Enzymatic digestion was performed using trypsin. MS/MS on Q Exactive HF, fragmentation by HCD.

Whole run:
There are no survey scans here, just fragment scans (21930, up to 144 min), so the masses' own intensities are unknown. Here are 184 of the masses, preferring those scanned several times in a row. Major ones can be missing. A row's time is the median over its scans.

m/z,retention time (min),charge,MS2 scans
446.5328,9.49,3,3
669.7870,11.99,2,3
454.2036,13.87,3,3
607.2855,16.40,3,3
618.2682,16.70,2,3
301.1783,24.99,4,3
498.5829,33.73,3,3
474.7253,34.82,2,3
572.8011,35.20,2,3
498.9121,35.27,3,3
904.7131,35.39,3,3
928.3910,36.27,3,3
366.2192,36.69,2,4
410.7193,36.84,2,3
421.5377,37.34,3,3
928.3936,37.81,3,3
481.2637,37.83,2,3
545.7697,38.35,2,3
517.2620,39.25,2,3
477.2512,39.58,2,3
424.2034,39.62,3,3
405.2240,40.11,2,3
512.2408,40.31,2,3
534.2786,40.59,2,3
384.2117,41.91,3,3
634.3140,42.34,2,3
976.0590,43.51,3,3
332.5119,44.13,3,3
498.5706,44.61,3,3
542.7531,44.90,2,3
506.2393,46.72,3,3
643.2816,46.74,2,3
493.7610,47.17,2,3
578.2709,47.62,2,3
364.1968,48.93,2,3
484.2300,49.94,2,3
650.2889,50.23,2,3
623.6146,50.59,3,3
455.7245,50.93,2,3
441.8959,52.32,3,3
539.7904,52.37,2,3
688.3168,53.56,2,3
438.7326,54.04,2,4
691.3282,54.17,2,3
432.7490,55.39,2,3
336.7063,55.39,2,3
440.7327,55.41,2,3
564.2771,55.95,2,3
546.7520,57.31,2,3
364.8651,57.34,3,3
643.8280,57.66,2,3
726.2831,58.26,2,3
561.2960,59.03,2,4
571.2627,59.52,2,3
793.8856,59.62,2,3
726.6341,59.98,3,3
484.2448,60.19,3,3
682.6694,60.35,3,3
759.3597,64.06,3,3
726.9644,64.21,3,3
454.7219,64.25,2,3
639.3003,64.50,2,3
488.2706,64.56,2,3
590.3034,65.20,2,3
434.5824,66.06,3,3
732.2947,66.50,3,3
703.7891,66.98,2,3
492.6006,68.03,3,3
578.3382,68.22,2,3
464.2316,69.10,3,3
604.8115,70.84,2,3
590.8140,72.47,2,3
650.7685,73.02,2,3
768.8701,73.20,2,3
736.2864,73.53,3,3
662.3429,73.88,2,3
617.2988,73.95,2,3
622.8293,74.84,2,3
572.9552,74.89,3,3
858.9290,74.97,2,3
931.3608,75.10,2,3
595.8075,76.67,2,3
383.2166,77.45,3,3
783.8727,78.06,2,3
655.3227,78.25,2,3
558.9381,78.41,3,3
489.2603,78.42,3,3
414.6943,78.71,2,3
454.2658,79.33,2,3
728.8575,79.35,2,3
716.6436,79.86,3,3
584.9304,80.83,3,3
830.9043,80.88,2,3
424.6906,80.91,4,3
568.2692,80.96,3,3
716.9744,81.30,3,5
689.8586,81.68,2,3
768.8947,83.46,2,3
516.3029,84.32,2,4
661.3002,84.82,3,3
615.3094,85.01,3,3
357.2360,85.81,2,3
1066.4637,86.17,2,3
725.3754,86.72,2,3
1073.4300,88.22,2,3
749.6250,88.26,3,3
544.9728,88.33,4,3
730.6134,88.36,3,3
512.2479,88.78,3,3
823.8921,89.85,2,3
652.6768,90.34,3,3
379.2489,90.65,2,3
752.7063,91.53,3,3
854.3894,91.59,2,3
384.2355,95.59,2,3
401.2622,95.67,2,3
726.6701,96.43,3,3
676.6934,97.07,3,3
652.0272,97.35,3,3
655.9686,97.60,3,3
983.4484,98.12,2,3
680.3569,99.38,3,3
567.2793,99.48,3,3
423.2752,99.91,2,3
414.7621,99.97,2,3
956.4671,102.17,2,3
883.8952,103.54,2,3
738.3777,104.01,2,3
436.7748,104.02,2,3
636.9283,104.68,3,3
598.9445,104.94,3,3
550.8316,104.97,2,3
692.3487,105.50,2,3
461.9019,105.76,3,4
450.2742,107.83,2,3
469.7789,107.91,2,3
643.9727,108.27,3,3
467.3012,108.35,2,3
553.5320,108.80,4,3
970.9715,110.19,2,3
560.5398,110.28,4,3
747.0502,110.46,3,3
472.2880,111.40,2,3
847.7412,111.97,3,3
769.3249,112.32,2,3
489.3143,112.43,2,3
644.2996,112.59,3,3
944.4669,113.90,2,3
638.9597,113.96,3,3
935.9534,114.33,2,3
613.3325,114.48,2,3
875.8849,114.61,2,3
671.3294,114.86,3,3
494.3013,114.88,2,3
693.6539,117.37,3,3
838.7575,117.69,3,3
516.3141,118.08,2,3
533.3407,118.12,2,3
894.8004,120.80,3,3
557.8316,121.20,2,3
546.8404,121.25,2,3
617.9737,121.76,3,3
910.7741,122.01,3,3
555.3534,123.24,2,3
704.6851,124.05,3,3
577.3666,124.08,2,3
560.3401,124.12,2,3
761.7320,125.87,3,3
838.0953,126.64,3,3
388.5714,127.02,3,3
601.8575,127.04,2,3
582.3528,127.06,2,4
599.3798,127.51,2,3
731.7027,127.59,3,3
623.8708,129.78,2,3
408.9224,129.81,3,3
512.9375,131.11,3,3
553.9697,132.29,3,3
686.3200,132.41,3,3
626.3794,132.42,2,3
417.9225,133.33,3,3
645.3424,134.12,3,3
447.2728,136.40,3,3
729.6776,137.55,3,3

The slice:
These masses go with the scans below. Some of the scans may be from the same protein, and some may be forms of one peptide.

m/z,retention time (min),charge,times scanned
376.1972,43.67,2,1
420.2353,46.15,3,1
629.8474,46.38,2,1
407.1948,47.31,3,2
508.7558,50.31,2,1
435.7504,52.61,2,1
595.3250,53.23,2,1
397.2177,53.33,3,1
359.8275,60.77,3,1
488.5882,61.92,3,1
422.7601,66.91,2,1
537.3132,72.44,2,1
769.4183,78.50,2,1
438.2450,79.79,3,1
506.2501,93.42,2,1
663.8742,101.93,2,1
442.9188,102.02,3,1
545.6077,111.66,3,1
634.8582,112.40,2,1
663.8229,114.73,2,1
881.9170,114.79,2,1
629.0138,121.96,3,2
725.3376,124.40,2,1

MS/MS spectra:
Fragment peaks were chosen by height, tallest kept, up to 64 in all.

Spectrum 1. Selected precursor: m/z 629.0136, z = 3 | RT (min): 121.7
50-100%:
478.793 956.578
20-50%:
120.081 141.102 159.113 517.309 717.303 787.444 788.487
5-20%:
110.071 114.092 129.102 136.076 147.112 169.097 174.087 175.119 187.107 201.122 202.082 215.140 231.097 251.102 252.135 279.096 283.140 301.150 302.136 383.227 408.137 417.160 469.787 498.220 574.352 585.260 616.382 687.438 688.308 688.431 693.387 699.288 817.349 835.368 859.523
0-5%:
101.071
What it could be:
1. NSVTEADVLPATIQTVVK	99%
Explained peaks: Imm-Q at 101.071 | y1-H2O at 129.102 | internal PA-CO at 141.102 | y1 at 147.112 | internal SV-CO at 159.113 | internal PA at 169.097 | a2 at 174.087 | internal SV at 187.107 | internal VT at 201.122 | b2 at 202.082 | y4-NH3²⁺ at 215.140 | internal TE at 231.097 | b3-H2O at 283.140 | b3 at 301.150 | internal TEA at 302.136 | internal LPAT at 383.227 | internal TEAD at 417.160 | y9-H2O²⁺ at 469.787 | y9²⁺ at 478.793 | y5 at 574.352 | y6 at 687.438 | b7-H2O at 699.288 | b7 at 717.303 | y7 at 788.487 | y8 at 859.523 | y9 at 956.578

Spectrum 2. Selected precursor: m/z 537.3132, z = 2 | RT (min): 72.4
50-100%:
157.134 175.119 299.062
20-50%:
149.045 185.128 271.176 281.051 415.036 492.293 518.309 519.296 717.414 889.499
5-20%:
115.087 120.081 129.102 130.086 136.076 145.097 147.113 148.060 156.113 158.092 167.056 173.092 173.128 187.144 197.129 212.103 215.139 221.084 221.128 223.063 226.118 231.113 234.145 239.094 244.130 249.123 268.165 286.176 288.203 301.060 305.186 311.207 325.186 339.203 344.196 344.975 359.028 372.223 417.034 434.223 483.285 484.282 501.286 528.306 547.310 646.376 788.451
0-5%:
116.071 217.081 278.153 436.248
What it could be:
1. ALTAAVLEASK	99%
Explained peaks: y1-H2O at 129.102 | y1-NH3 at 130.086 | y1 at 147.113 | a2 at 157.134 | b2 at 185.128 | internal TAA-H2O at 226.118 | y2 at 234.145 | internal TAA at 244.130 | b3-H2O at 268.165 | b3 at 286.176 | y3 at 305.186 | b4-H2O at 339.203 | y4 at 434.223 | y9-H2O²⁺ at 436.248 | p-H2O²⁺ at 528.306 | y5 at 547.310 | y6 at 646.376 | y7 at 717.414 | y8 at 788.451 | y9 at 889.499

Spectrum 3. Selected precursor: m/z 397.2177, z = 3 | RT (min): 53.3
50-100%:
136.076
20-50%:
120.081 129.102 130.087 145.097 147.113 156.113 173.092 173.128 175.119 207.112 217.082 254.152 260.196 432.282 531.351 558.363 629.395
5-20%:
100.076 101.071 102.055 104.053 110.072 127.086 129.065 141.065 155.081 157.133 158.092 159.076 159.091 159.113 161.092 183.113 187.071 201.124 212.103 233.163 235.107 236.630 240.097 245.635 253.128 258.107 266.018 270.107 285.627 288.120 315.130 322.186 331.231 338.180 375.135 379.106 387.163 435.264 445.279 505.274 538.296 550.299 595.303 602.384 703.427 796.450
What it could be:
1. ATDAQTAVTALK	99%
Explained peaks: Imm-Q at 101.071 | y1-H2O at 129.102 | y1-NH3 at 130.087 | a2 at 145.097 | y1 at 147.113 | b2-H2O at 155.081 | b2 at 173.092 | y2 at 260.196 | b3-H2O at 270.107 | b3 at 288.120 | internal DAQ at 315.130 | y3 at 331.231 | y4 at 432.282 | y5 at 531.351 | y6 at 602.384 | y7 at 703.427

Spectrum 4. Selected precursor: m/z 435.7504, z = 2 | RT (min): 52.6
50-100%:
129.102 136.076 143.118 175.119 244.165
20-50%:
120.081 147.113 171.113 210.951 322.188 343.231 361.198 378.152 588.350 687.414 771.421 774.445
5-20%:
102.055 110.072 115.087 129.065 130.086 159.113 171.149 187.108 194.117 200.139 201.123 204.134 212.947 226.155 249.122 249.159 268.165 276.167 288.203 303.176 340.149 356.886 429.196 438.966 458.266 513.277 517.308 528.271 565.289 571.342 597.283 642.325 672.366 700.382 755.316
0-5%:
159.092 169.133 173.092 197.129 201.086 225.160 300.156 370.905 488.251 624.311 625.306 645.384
What it could be:
1. VAELDVPK	99%
Explained peaks: Imm-E at 102.055 | y1-H2O at 129.102 | y1-NH3 at 130.086 | a2 at 143.118 | y1 at 147.113 | b2 at 171.113 | y2-H2O at 226.155 | y2 at 244.165 | b3 at 300.156 | y3 at 343.231 | internal AELD at 429.196 | y4 at 458.266 | b5 at 528.271 | y5 at 571.342 | y6 at 700.382 | y7 at 771.421

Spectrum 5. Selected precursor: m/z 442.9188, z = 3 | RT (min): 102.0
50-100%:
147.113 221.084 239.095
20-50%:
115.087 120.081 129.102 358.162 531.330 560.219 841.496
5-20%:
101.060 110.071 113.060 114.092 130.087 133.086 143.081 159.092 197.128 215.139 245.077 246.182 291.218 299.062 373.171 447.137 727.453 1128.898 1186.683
What it could be:
1. AAETLGGPVWVVK	99%
Explained peaks: a2 at 115.087 | y1-H2O at 129.102 | y1-NH3 at 130.087 | b2 at 143.081 | y1 at 147.113 | Imm-W at 159.092 | y2 at 246.182 | b4 at 373.171 | y4 at 531.330 | y6 at 727.453 | y8 at 841.496

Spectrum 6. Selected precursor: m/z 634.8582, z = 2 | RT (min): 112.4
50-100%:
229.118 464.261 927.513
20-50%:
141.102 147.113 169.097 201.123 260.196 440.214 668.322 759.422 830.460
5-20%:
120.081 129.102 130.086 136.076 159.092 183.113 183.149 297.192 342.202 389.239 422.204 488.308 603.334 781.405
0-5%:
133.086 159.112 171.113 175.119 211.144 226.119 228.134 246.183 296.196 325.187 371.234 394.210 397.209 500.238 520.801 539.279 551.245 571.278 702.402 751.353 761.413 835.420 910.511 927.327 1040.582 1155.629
What it could be:
1. LDLPAGVDVEIK	99%
Explained peaks: y1-H2O at 129.102 | y1-NH3 at 130.086 | internal PA-CO at 141.102 | y1 at 147.113 | internal PA at 169.097 | internal LP-CO at 183.149 | a2 at 201.123 | internal LP at 211.144 | internal PAG at 226.119 | internal AGV at 228.134 | b2 at 229.118 | y2 at 260.196 | internal PAGV at 325.187 | b3 at 342.202 | y3 at 389.239 | internal DLPA at 397.209 | internal PAGVD at 440.214 | y9²⁺ at 464.261 | y4 at 488.308 | y10²⁺ at 520.801 | internal PAGVDV at 539.279 | y5 at 603.334 | y6 at 702.402 | y7 at 759.422 | b8 at 781.405 | y8 at 830.460 | y9 at 927.513 | y11 at 1155.629

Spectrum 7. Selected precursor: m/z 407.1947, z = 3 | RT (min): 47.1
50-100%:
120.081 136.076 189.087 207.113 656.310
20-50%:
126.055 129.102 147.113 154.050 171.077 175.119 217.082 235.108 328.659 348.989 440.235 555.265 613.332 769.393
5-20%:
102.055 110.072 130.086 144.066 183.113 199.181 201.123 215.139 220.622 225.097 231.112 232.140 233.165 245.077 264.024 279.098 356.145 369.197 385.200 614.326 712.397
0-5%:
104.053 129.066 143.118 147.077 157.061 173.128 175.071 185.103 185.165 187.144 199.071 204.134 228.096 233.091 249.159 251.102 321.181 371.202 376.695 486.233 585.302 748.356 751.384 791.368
What it could be:
1. SESFLTDAHGR	99%
Explained peaks: Imm-E at 102.055 | Imm-H at 110.072 | Imm-F at 120.081 | y1 at 175.119 | y3²⁺ at 185.103 | internal LT-CO at 187.144 | a2 at 189.087 | b2-H2O at 199.071 | internal SF-CO at 207.113 | internal LT at 215.139 | b2 at 217.082 | y4²⁺ at 220.622 | y2 at 232.140 | internal SF at 235.108 | y6²⁺ at 328.659 | y3 at 369.197 | y7²⁺ at 385.200 | y4 at 440.235 | y5 at 555.265 | y6 at 656.310 | y7-H2O at 751.384 | y7 at 769.393

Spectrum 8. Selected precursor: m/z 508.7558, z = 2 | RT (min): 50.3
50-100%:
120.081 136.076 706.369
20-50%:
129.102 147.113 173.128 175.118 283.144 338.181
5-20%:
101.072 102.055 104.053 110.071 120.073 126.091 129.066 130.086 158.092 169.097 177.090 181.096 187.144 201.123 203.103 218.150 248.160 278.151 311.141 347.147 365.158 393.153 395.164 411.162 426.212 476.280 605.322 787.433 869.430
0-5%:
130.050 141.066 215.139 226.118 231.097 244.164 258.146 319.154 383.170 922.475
What it could be:
1. FYTETISR	98%
Explained peaks: Imm-E at 102.055 | Imm-F at 120.081 | Imm-Y at 136.076 | y1-NH3 at 158.092 | internal IS-CO at 173.128 | y1 at 175.118 | internal TI-CO at 187.144 | internal IS at 201.123 | internal TE-CO at 203.103 | internal TI at 215.139 | internal TE at 231.097 | a2 at 283.144 | b2 at 311.141 | y7-H2O²⁺ at 426.212 | y4 at 476.280 | y5 at 605.322 | y6 at 706.369 | y7 at 869.430

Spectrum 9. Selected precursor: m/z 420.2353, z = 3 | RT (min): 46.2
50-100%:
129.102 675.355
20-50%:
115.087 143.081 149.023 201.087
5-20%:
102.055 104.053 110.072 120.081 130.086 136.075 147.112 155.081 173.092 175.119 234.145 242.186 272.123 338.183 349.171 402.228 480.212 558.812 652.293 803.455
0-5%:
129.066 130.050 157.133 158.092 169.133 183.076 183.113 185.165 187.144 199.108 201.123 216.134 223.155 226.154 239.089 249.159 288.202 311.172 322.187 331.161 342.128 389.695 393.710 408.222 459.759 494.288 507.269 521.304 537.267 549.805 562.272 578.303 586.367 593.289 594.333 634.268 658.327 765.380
What it could be:
1. AAEALKPAGQFR	99%
Explained peaks: Imm-E at 102.055 | a2 at 115.087 | Imm-F at 120.081 | b2 at 143.081 | y1-NH3 at 158.092 | y1 at 175.119 | b3 at 272.123 | y2 at 322.187 | y6²⁺ at 338.183 | y7-NH3²⁺ at 393.710 | y7²⁺ at 402.228 | y9²⁺ at 494.288 | y4 at 507.269 | y10-H2O²⁺ at 549.805 | y10²⁺ at 558.812 | y5 at 578.303 | y11²⁺ at 594.333 | y6-NH3 at 658.327 | y6 at 675.355 | y7 at 803.455

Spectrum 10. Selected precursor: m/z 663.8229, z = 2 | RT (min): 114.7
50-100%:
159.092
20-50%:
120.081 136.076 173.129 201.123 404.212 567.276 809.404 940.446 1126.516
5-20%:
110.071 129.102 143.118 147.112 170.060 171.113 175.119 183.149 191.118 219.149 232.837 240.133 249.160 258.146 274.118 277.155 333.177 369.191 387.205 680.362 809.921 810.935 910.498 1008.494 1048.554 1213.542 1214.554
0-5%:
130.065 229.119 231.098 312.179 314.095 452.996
What it could be:
1. ISWMEIYAGEK	99%
Explained peaks: y1-H2O at 129.102 | Imm-Y at 136.076 | y1 at 147.112 | Imm-W at 159.092 | a2 at 173.129 | b2 at 201.123 | internal IY-CO at 249.160 | y2-H2O at 258.146 | internal SW at 274.118 | internal IY at 277.155 | y3 at 333.177 | b3-H2O at 369.191 | b3 at 387.205 | y4 at 404.212 | y5 at 567.276 | y6 at 680.362 | y7 at 809.404 | y8 at 940.446 | y9 at 1126.516 | y10 at 1213.542

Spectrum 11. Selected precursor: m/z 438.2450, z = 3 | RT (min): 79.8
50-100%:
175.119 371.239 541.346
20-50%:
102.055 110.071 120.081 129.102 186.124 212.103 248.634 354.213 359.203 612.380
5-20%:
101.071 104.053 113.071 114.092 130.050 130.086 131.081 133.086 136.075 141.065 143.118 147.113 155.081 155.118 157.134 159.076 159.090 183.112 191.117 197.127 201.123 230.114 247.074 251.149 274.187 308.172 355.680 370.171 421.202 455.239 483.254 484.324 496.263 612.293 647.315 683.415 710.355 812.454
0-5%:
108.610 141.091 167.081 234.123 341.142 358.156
What it could be:
1. GTASAIEAAGIPVR	99%
Explained peaks: Imm-E at 102.055 | a2 at 131.081 | b2-H2O at 141.065 | b2 at 159.076 | y1 at 175.119 | y3²⁺ at 186.124 | internal PV at 197.127 | b3-H2O at 212.103 | b3 at 230.114 | y2 at 274.187 | y3-NH3 at 354.213 | b5-H2O at 370.171 | y3 at 371.239 | b6-H2O at 483.254 | y4 at 484.324 | y5 at 541.346 | b7-H2O at 612.293 | y6 at 612.380 | y7 at 683.415 | y8 at 812.454

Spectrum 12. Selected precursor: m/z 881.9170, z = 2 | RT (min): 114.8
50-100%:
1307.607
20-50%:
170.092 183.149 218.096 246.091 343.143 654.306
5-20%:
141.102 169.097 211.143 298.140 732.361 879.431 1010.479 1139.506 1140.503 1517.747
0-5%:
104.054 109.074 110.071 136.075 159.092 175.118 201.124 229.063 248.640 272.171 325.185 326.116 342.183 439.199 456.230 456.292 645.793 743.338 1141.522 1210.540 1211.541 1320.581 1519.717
What it could be:
1. NMPIPAEM[+15.9949]FAQQAE[+14.0157]R	80%
Explained peaks: Imm-M at 104.054 | internal PA-CO at 141.102 | internal PA at 169.097 | y1 at 175.118 | internal PI-CO at 183.149 | internal PI at 211.143 | a2 at 218.096 | b2-NH3 at 229.063 | b2 at 246.091 | internal PAE at 298.140 | b3-NH3 at 326.116 | internal MPI at 342.183 | b3 at 343.143 | b4-NH3 at 439.199 | b4 at 456.230 | y11-NH3²⁺ at 645.793 | y11²⁺ at 654.306 | y8 at 1010.479 | y9 at 1139.506 | y9 isotope at 1140.503 | y10 at 1210.540 | y10 isotope at 1211.541 | y11 at 1307.607 | y13 at 1517.747

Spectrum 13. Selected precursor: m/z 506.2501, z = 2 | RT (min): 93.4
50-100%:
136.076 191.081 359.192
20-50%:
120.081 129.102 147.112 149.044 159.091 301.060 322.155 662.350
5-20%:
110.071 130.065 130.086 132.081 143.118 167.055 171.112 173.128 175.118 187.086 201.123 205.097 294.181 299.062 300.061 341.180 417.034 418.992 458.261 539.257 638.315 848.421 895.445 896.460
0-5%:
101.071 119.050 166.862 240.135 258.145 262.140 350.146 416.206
What it could be:
1. YWGFVPDK	99%
Explained peaks: Imm-F at 120.081 | y1-H2O at 129.102 | y1-NH3 at 130.086 | Imm-Y at 136.076 | y1 at 147.112 | Imm-W at 159.091 | internal GF at 205.097 | y2 at 262.140 | a2 at 322.155 | y3-H2O at 341.180 | b2 at 350.146 | y3 at 359.192 | y7-NH3²⁺ at 416.206 | y4 at 458.261 | y6 at 662.350 | y7 at 848.421

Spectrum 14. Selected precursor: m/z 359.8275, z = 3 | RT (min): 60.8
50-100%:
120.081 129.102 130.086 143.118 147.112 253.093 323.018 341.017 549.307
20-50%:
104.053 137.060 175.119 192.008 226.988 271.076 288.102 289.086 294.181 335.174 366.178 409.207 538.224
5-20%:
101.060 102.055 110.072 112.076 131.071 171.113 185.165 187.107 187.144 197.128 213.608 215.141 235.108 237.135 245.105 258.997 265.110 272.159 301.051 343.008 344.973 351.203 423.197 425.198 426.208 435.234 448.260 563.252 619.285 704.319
What it could be:
1. DHLGDMDFK	99%
Explained peaks: Imm-M at 104.053 | Imm-H at 110.072 | Imm-F at 120.081 | y1-H2O at 129.102 | y1-NH3 at 130.086 | y1 at 147.112 | b2 at 253.093 | y2 at 294.181 | b3 at 366.178 | y3 at 409.207 | b4 at 423.197 | b5 at 538.224

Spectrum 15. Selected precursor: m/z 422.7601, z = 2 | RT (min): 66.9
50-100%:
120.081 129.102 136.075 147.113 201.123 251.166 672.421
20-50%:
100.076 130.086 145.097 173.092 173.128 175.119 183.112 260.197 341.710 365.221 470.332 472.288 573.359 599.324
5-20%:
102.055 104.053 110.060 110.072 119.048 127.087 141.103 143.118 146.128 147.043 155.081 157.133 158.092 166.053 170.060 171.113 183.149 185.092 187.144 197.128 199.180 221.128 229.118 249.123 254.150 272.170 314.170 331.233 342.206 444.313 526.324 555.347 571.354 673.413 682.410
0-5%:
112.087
What it could be:
1. ATVELALK	99%
Explained peaks: Imm-E at 102.055 | y1-H2O at 129.102 | y1-NH3 at 130.086 | a2 at 145.097 | y1 at 147.113 | b2-H2O at 155.081 | b2 at 173.092 | b3-H2O at 254.150 | y2 at 260.197 | internal ELA at 314.170 | y3 at 331.233 | y4 at 444.313 | y5-H2O at 555.347 | y5 at 573.359 | y6 at 672.421

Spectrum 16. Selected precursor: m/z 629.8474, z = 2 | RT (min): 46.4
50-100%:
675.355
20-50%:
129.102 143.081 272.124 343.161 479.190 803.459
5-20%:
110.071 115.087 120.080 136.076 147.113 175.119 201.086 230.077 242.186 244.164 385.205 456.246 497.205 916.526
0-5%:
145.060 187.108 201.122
The same neutral mass as scan 9, in a different charge state and at about the same time. The peaks in common include scan 9's b2, b3, y1 and y6.
What it could be:
1. AAEALKPAGQFR	99%
Explained peaks: a2 at 115.087 | Imm-F at 120.080 | b2 at 143.081 | y1 at 175.119 | internal AE at 201.086 | internal LK at 242.186 | b3 at 272.124 | b4 at 343.161 | internal AEAL at 385.205 | b5 at 456.246 | y6 at 675.355 | y8 at 916.526

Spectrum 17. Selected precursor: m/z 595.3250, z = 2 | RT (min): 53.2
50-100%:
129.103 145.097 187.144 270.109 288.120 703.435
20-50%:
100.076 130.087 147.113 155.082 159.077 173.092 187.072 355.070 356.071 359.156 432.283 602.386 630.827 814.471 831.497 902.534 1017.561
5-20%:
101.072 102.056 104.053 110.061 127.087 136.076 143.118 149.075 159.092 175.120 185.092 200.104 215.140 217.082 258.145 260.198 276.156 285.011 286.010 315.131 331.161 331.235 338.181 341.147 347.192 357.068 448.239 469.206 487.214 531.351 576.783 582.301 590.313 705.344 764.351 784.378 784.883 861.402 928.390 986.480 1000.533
Same neutral mass as scan 3, in a different charge state and at about the same time. Shared peaks include scan 3's b3, y1, y2, y3, y4, y5, y6 and y7.
What it could be:
1. ATDAQTAVTALK	99%
Explained peaks: Imm-Q at 101.072 | y1-H2O at 129.103 | y1-NH3 at 130.087 | a2 at 145.097 | y1 at 147.113 | b2-H2O at 155.082 | internal DA-CO at 159.077 | b2 at 173.092 | internal DA at 187.072 | internal AQ at 200.104 | internal TD at 217.082 | y2 at 260.198 | b3-H2O at 270.109 | b3 at 288.120 | internal DAQ at 315.131 | a4 at 331.161 | y3 at 331.235 | b4-H2O at 341.147 | b4 at 359.156 | y4 at 432.283 | b5-H2O at 469.206 | b5 at 487.214 | y5 at 531.351 | y6 at 602.386 | y7 at 703.435 | y8-NH3 at 814.471 | y8 at 831.497 | y9 at 902.534 | y10-NH3 at 1000.533 | y10 at 1017.561

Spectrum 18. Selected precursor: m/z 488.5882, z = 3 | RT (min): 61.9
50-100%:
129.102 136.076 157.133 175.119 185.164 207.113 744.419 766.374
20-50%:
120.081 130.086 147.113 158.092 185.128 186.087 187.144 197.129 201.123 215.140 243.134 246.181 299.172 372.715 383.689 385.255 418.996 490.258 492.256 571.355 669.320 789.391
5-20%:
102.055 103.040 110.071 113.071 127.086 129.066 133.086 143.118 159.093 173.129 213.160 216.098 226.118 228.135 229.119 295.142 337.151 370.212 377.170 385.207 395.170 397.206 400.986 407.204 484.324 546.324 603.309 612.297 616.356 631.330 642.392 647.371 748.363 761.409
What it could be:
1. ALNAITNPGTNSYK	99%
Explained peaks: y1-H2O at 129.102 | y1-NH3 at 130.086 | Imm-Y at 136.076 | y1 at 147.113 | a2 at 157.133 | b2 at 185.128 | b3 at 299.172 | b4 at 370.212 | y7²⁺ at 383.689 | y3 at 397.206 | y5 at 612.297 | y6 at 669.320 | y7-H2O at 748.363 | y7 at 766.374

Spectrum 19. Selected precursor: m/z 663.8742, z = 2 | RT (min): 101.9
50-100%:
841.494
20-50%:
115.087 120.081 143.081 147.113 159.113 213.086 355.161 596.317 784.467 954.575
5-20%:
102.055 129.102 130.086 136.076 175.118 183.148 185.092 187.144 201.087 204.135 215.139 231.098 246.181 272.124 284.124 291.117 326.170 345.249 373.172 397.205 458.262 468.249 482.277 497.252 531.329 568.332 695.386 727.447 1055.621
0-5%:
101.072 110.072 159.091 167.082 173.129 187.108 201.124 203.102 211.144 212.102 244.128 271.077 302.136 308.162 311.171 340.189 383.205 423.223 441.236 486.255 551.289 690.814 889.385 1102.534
Same neutral mass as scan 5, at another charge and at about the same time. Shared peaks include scan 5's b2, b4, y1, y2, y4, y6 and y8.
What it could be:
1. AAETLGGPVWVVK	99%
Explained peaks: Imm-E at 102.055 | a2 at 115.087 | y1-H2O at 129.102 | y1-NH3 at 130.086 | b2 at 143.081 | y1 at 147.113 | Imm-W at 159.091 | internal TL-CO at 187.144 | internal AE at 201.087 | internal ET-CO at 203.102 | internal GGP at 212.102 | internal ET-H2O at 213.086 | internal TL at 215.139 | internal ET at 231.098 | a3 at 244.128 | y2 at 246.181 | b3 at 272.124 | internal AET-H2O at 284.124 | internal AET at 302.136 | internal GGPV at 311.171 | y3 at 345.249 | b4-H2O at 355.161 | b4 at 373.172 | internal PVW at 383.205 | a5 at 458.262 | b5-H2O at 468.249 | internal PVWV at 482.277 | b5 at 486.255 | y4 at 531.329 | y6 at 727.447 | y7 at 784.467 | y8 at 841.494 | y9 at 954.575 | y10 at 1055.621

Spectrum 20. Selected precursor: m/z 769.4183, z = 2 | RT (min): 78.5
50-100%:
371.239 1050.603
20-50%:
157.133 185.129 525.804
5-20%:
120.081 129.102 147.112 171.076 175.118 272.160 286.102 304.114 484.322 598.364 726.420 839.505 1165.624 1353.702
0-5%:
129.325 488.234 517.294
What it could be:
1. LASTDPNLQNIPVR	99%
Explained peaks: a2 at 157.133 | y1 at 175.118 | b2 at 185.129 | b3 at 272.160 | internal STD-H2O at 286.102 | internal STD at 304.114 | y3 at 371.239 | y4 at 484.322 | b5 at 488.234 | y9-NH3²⁺ at 517.294 | y9²⁺ at 525.804 | y5 at 598.364 | y6 at 726.420 | y7 at 839.505 | y9 at 1050.603 | y10 at 1165.624 | y12 at 1353.702

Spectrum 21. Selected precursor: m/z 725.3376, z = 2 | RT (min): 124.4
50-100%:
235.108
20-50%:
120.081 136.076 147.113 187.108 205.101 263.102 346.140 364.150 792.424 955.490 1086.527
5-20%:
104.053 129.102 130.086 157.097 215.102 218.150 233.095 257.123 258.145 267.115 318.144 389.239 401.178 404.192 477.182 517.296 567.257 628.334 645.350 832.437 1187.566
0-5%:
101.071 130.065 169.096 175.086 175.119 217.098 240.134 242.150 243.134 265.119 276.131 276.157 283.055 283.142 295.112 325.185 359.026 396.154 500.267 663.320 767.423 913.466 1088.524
What it could be:
1. DFTMYFQQIEK	99%
Explained peaks: Imm-Q at 101.071 | Imm-M at 104.053 | Imm-F at 120.081 | y1-H2O at 129.102 | y1-NH3 at 130.086 | Imm-Y at 136.076 | y1 at 147.113 | internal TM-CO at 205.101 | internal TM at 233.095 | a2 at 235.108 | internal QI at 242.150 | internal IE at 243.134 | internal QQ at 257.123 | y2-H2O at 258.145 | b2 at 263.102 | internal MY-CO at 267.115 | internal FQ at 276.131 | y2 at 276.157 | internal MY at 295.112 | b3-H2O at 346.140 | b3 at 364.150 | y3 at 389.239 | internal FQQ at 404.192 | b4-H2O at 477.182 | y4-NH3 at 500.267 | y4 at 517.296 | internal YFQQ at 567.257 | y5-NH3 at 628.334 | y5 at 645.350 | y6 at 792.424 | y7 at 955.490 | y8 at 1086.527 | y9 at 1187.566

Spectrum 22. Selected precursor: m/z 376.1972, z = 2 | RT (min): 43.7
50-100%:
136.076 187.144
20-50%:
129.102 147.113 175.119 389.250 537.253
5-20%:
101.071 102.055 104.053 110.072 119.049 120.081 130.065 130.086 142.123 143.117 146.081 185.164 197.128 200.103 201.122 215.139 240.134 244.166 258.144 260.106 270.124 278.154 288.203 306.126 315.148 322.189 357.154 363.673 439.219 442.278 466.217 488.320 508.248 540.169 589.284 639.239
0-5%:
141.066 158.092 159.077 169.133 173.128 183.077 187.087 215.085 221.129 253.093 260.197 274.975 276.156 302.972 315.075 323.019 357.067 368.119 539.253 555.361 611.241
What it could be:
1. TIAGMMK	95%
Explained peaks: Imm-M at 104.053 | y1-H2O at 129.102 | y1-NH3 at 130.086 | y1 at 147.113 | a2 at 187.144 | b2-H2O at 197.128 | b2 at 215.139 | internal AGM at 260.106 | y2 at 278.154 | y4 at 466.217 | y5 at 537.253

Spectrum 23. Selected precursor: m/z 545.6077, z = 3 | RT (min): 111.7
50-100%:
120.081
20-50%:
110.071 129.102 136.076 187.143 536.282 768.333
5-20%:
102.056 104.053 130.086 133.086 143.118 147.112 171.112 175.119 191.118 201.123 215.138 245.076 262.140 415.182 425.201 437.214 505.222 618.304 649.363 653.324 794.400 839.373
What it could be:
1. EHGLVIFADEVYDK	99%
Explained peaks: a1 at 102.056 | Imm-H at 110.071 | Imm-F at 120.081 | y1-H2O at 129.102 | y1-NH3 at 130.086 | Imm-Y at 136.076 | internal GL-CO at 143.118 | y1 at 147.112 | internal GL at 171.112 | internal DE at 245.076 | y2 at 262.140 | internal ADEV at 415.182 | y3 at 425.201 | b4 at 437.214 | b5 at 536.282 | b6 at 649.363 | y5 at 653.324 | y6 at 768.333 | y7 at 839.373

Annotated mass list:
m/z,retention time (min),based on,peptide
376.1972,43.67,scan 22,TIAGMMK
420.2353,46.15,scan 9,AAEALKPAGQFR
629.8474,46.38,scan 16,AAEALKPAGQFR
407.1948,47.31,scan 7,SESFLTDAHGR
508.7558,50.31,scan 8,FYTETISR
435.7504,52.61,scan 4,VAELDVPK
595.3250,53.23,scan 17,ATDAQTAVTALK
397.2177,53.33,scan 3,ATDAQTAVTALK
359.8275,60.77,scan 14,DHLGDMDFK
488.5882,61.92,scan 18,ALNAITNPGTNSYK
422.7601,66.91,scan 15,ATVELALK
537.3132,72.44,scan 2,ALTAAVLEASK
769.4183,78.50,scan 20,LASTDPNLQNIPVR
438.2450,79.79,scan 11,GTASAIEAAGIPVR
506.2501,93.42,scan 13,YWGFVPDK
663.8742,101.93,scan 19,AAETLGGPVWVVK
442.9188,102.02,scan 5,AAETLGGPVWVVK
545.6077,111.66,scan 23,EHGLVIFADEVYDK
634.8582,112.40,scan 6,LDLPAGVDVEIK
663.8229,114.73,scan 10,ISWMEIYAGEK
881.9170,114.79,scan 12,NMPIPAEM[+15.9949]FAQQAE[+14.0157]R (uncertain)
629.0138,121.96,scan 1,NSVTEADVLPATIQTVVK
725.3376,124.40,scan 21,DFTMYFQQIEK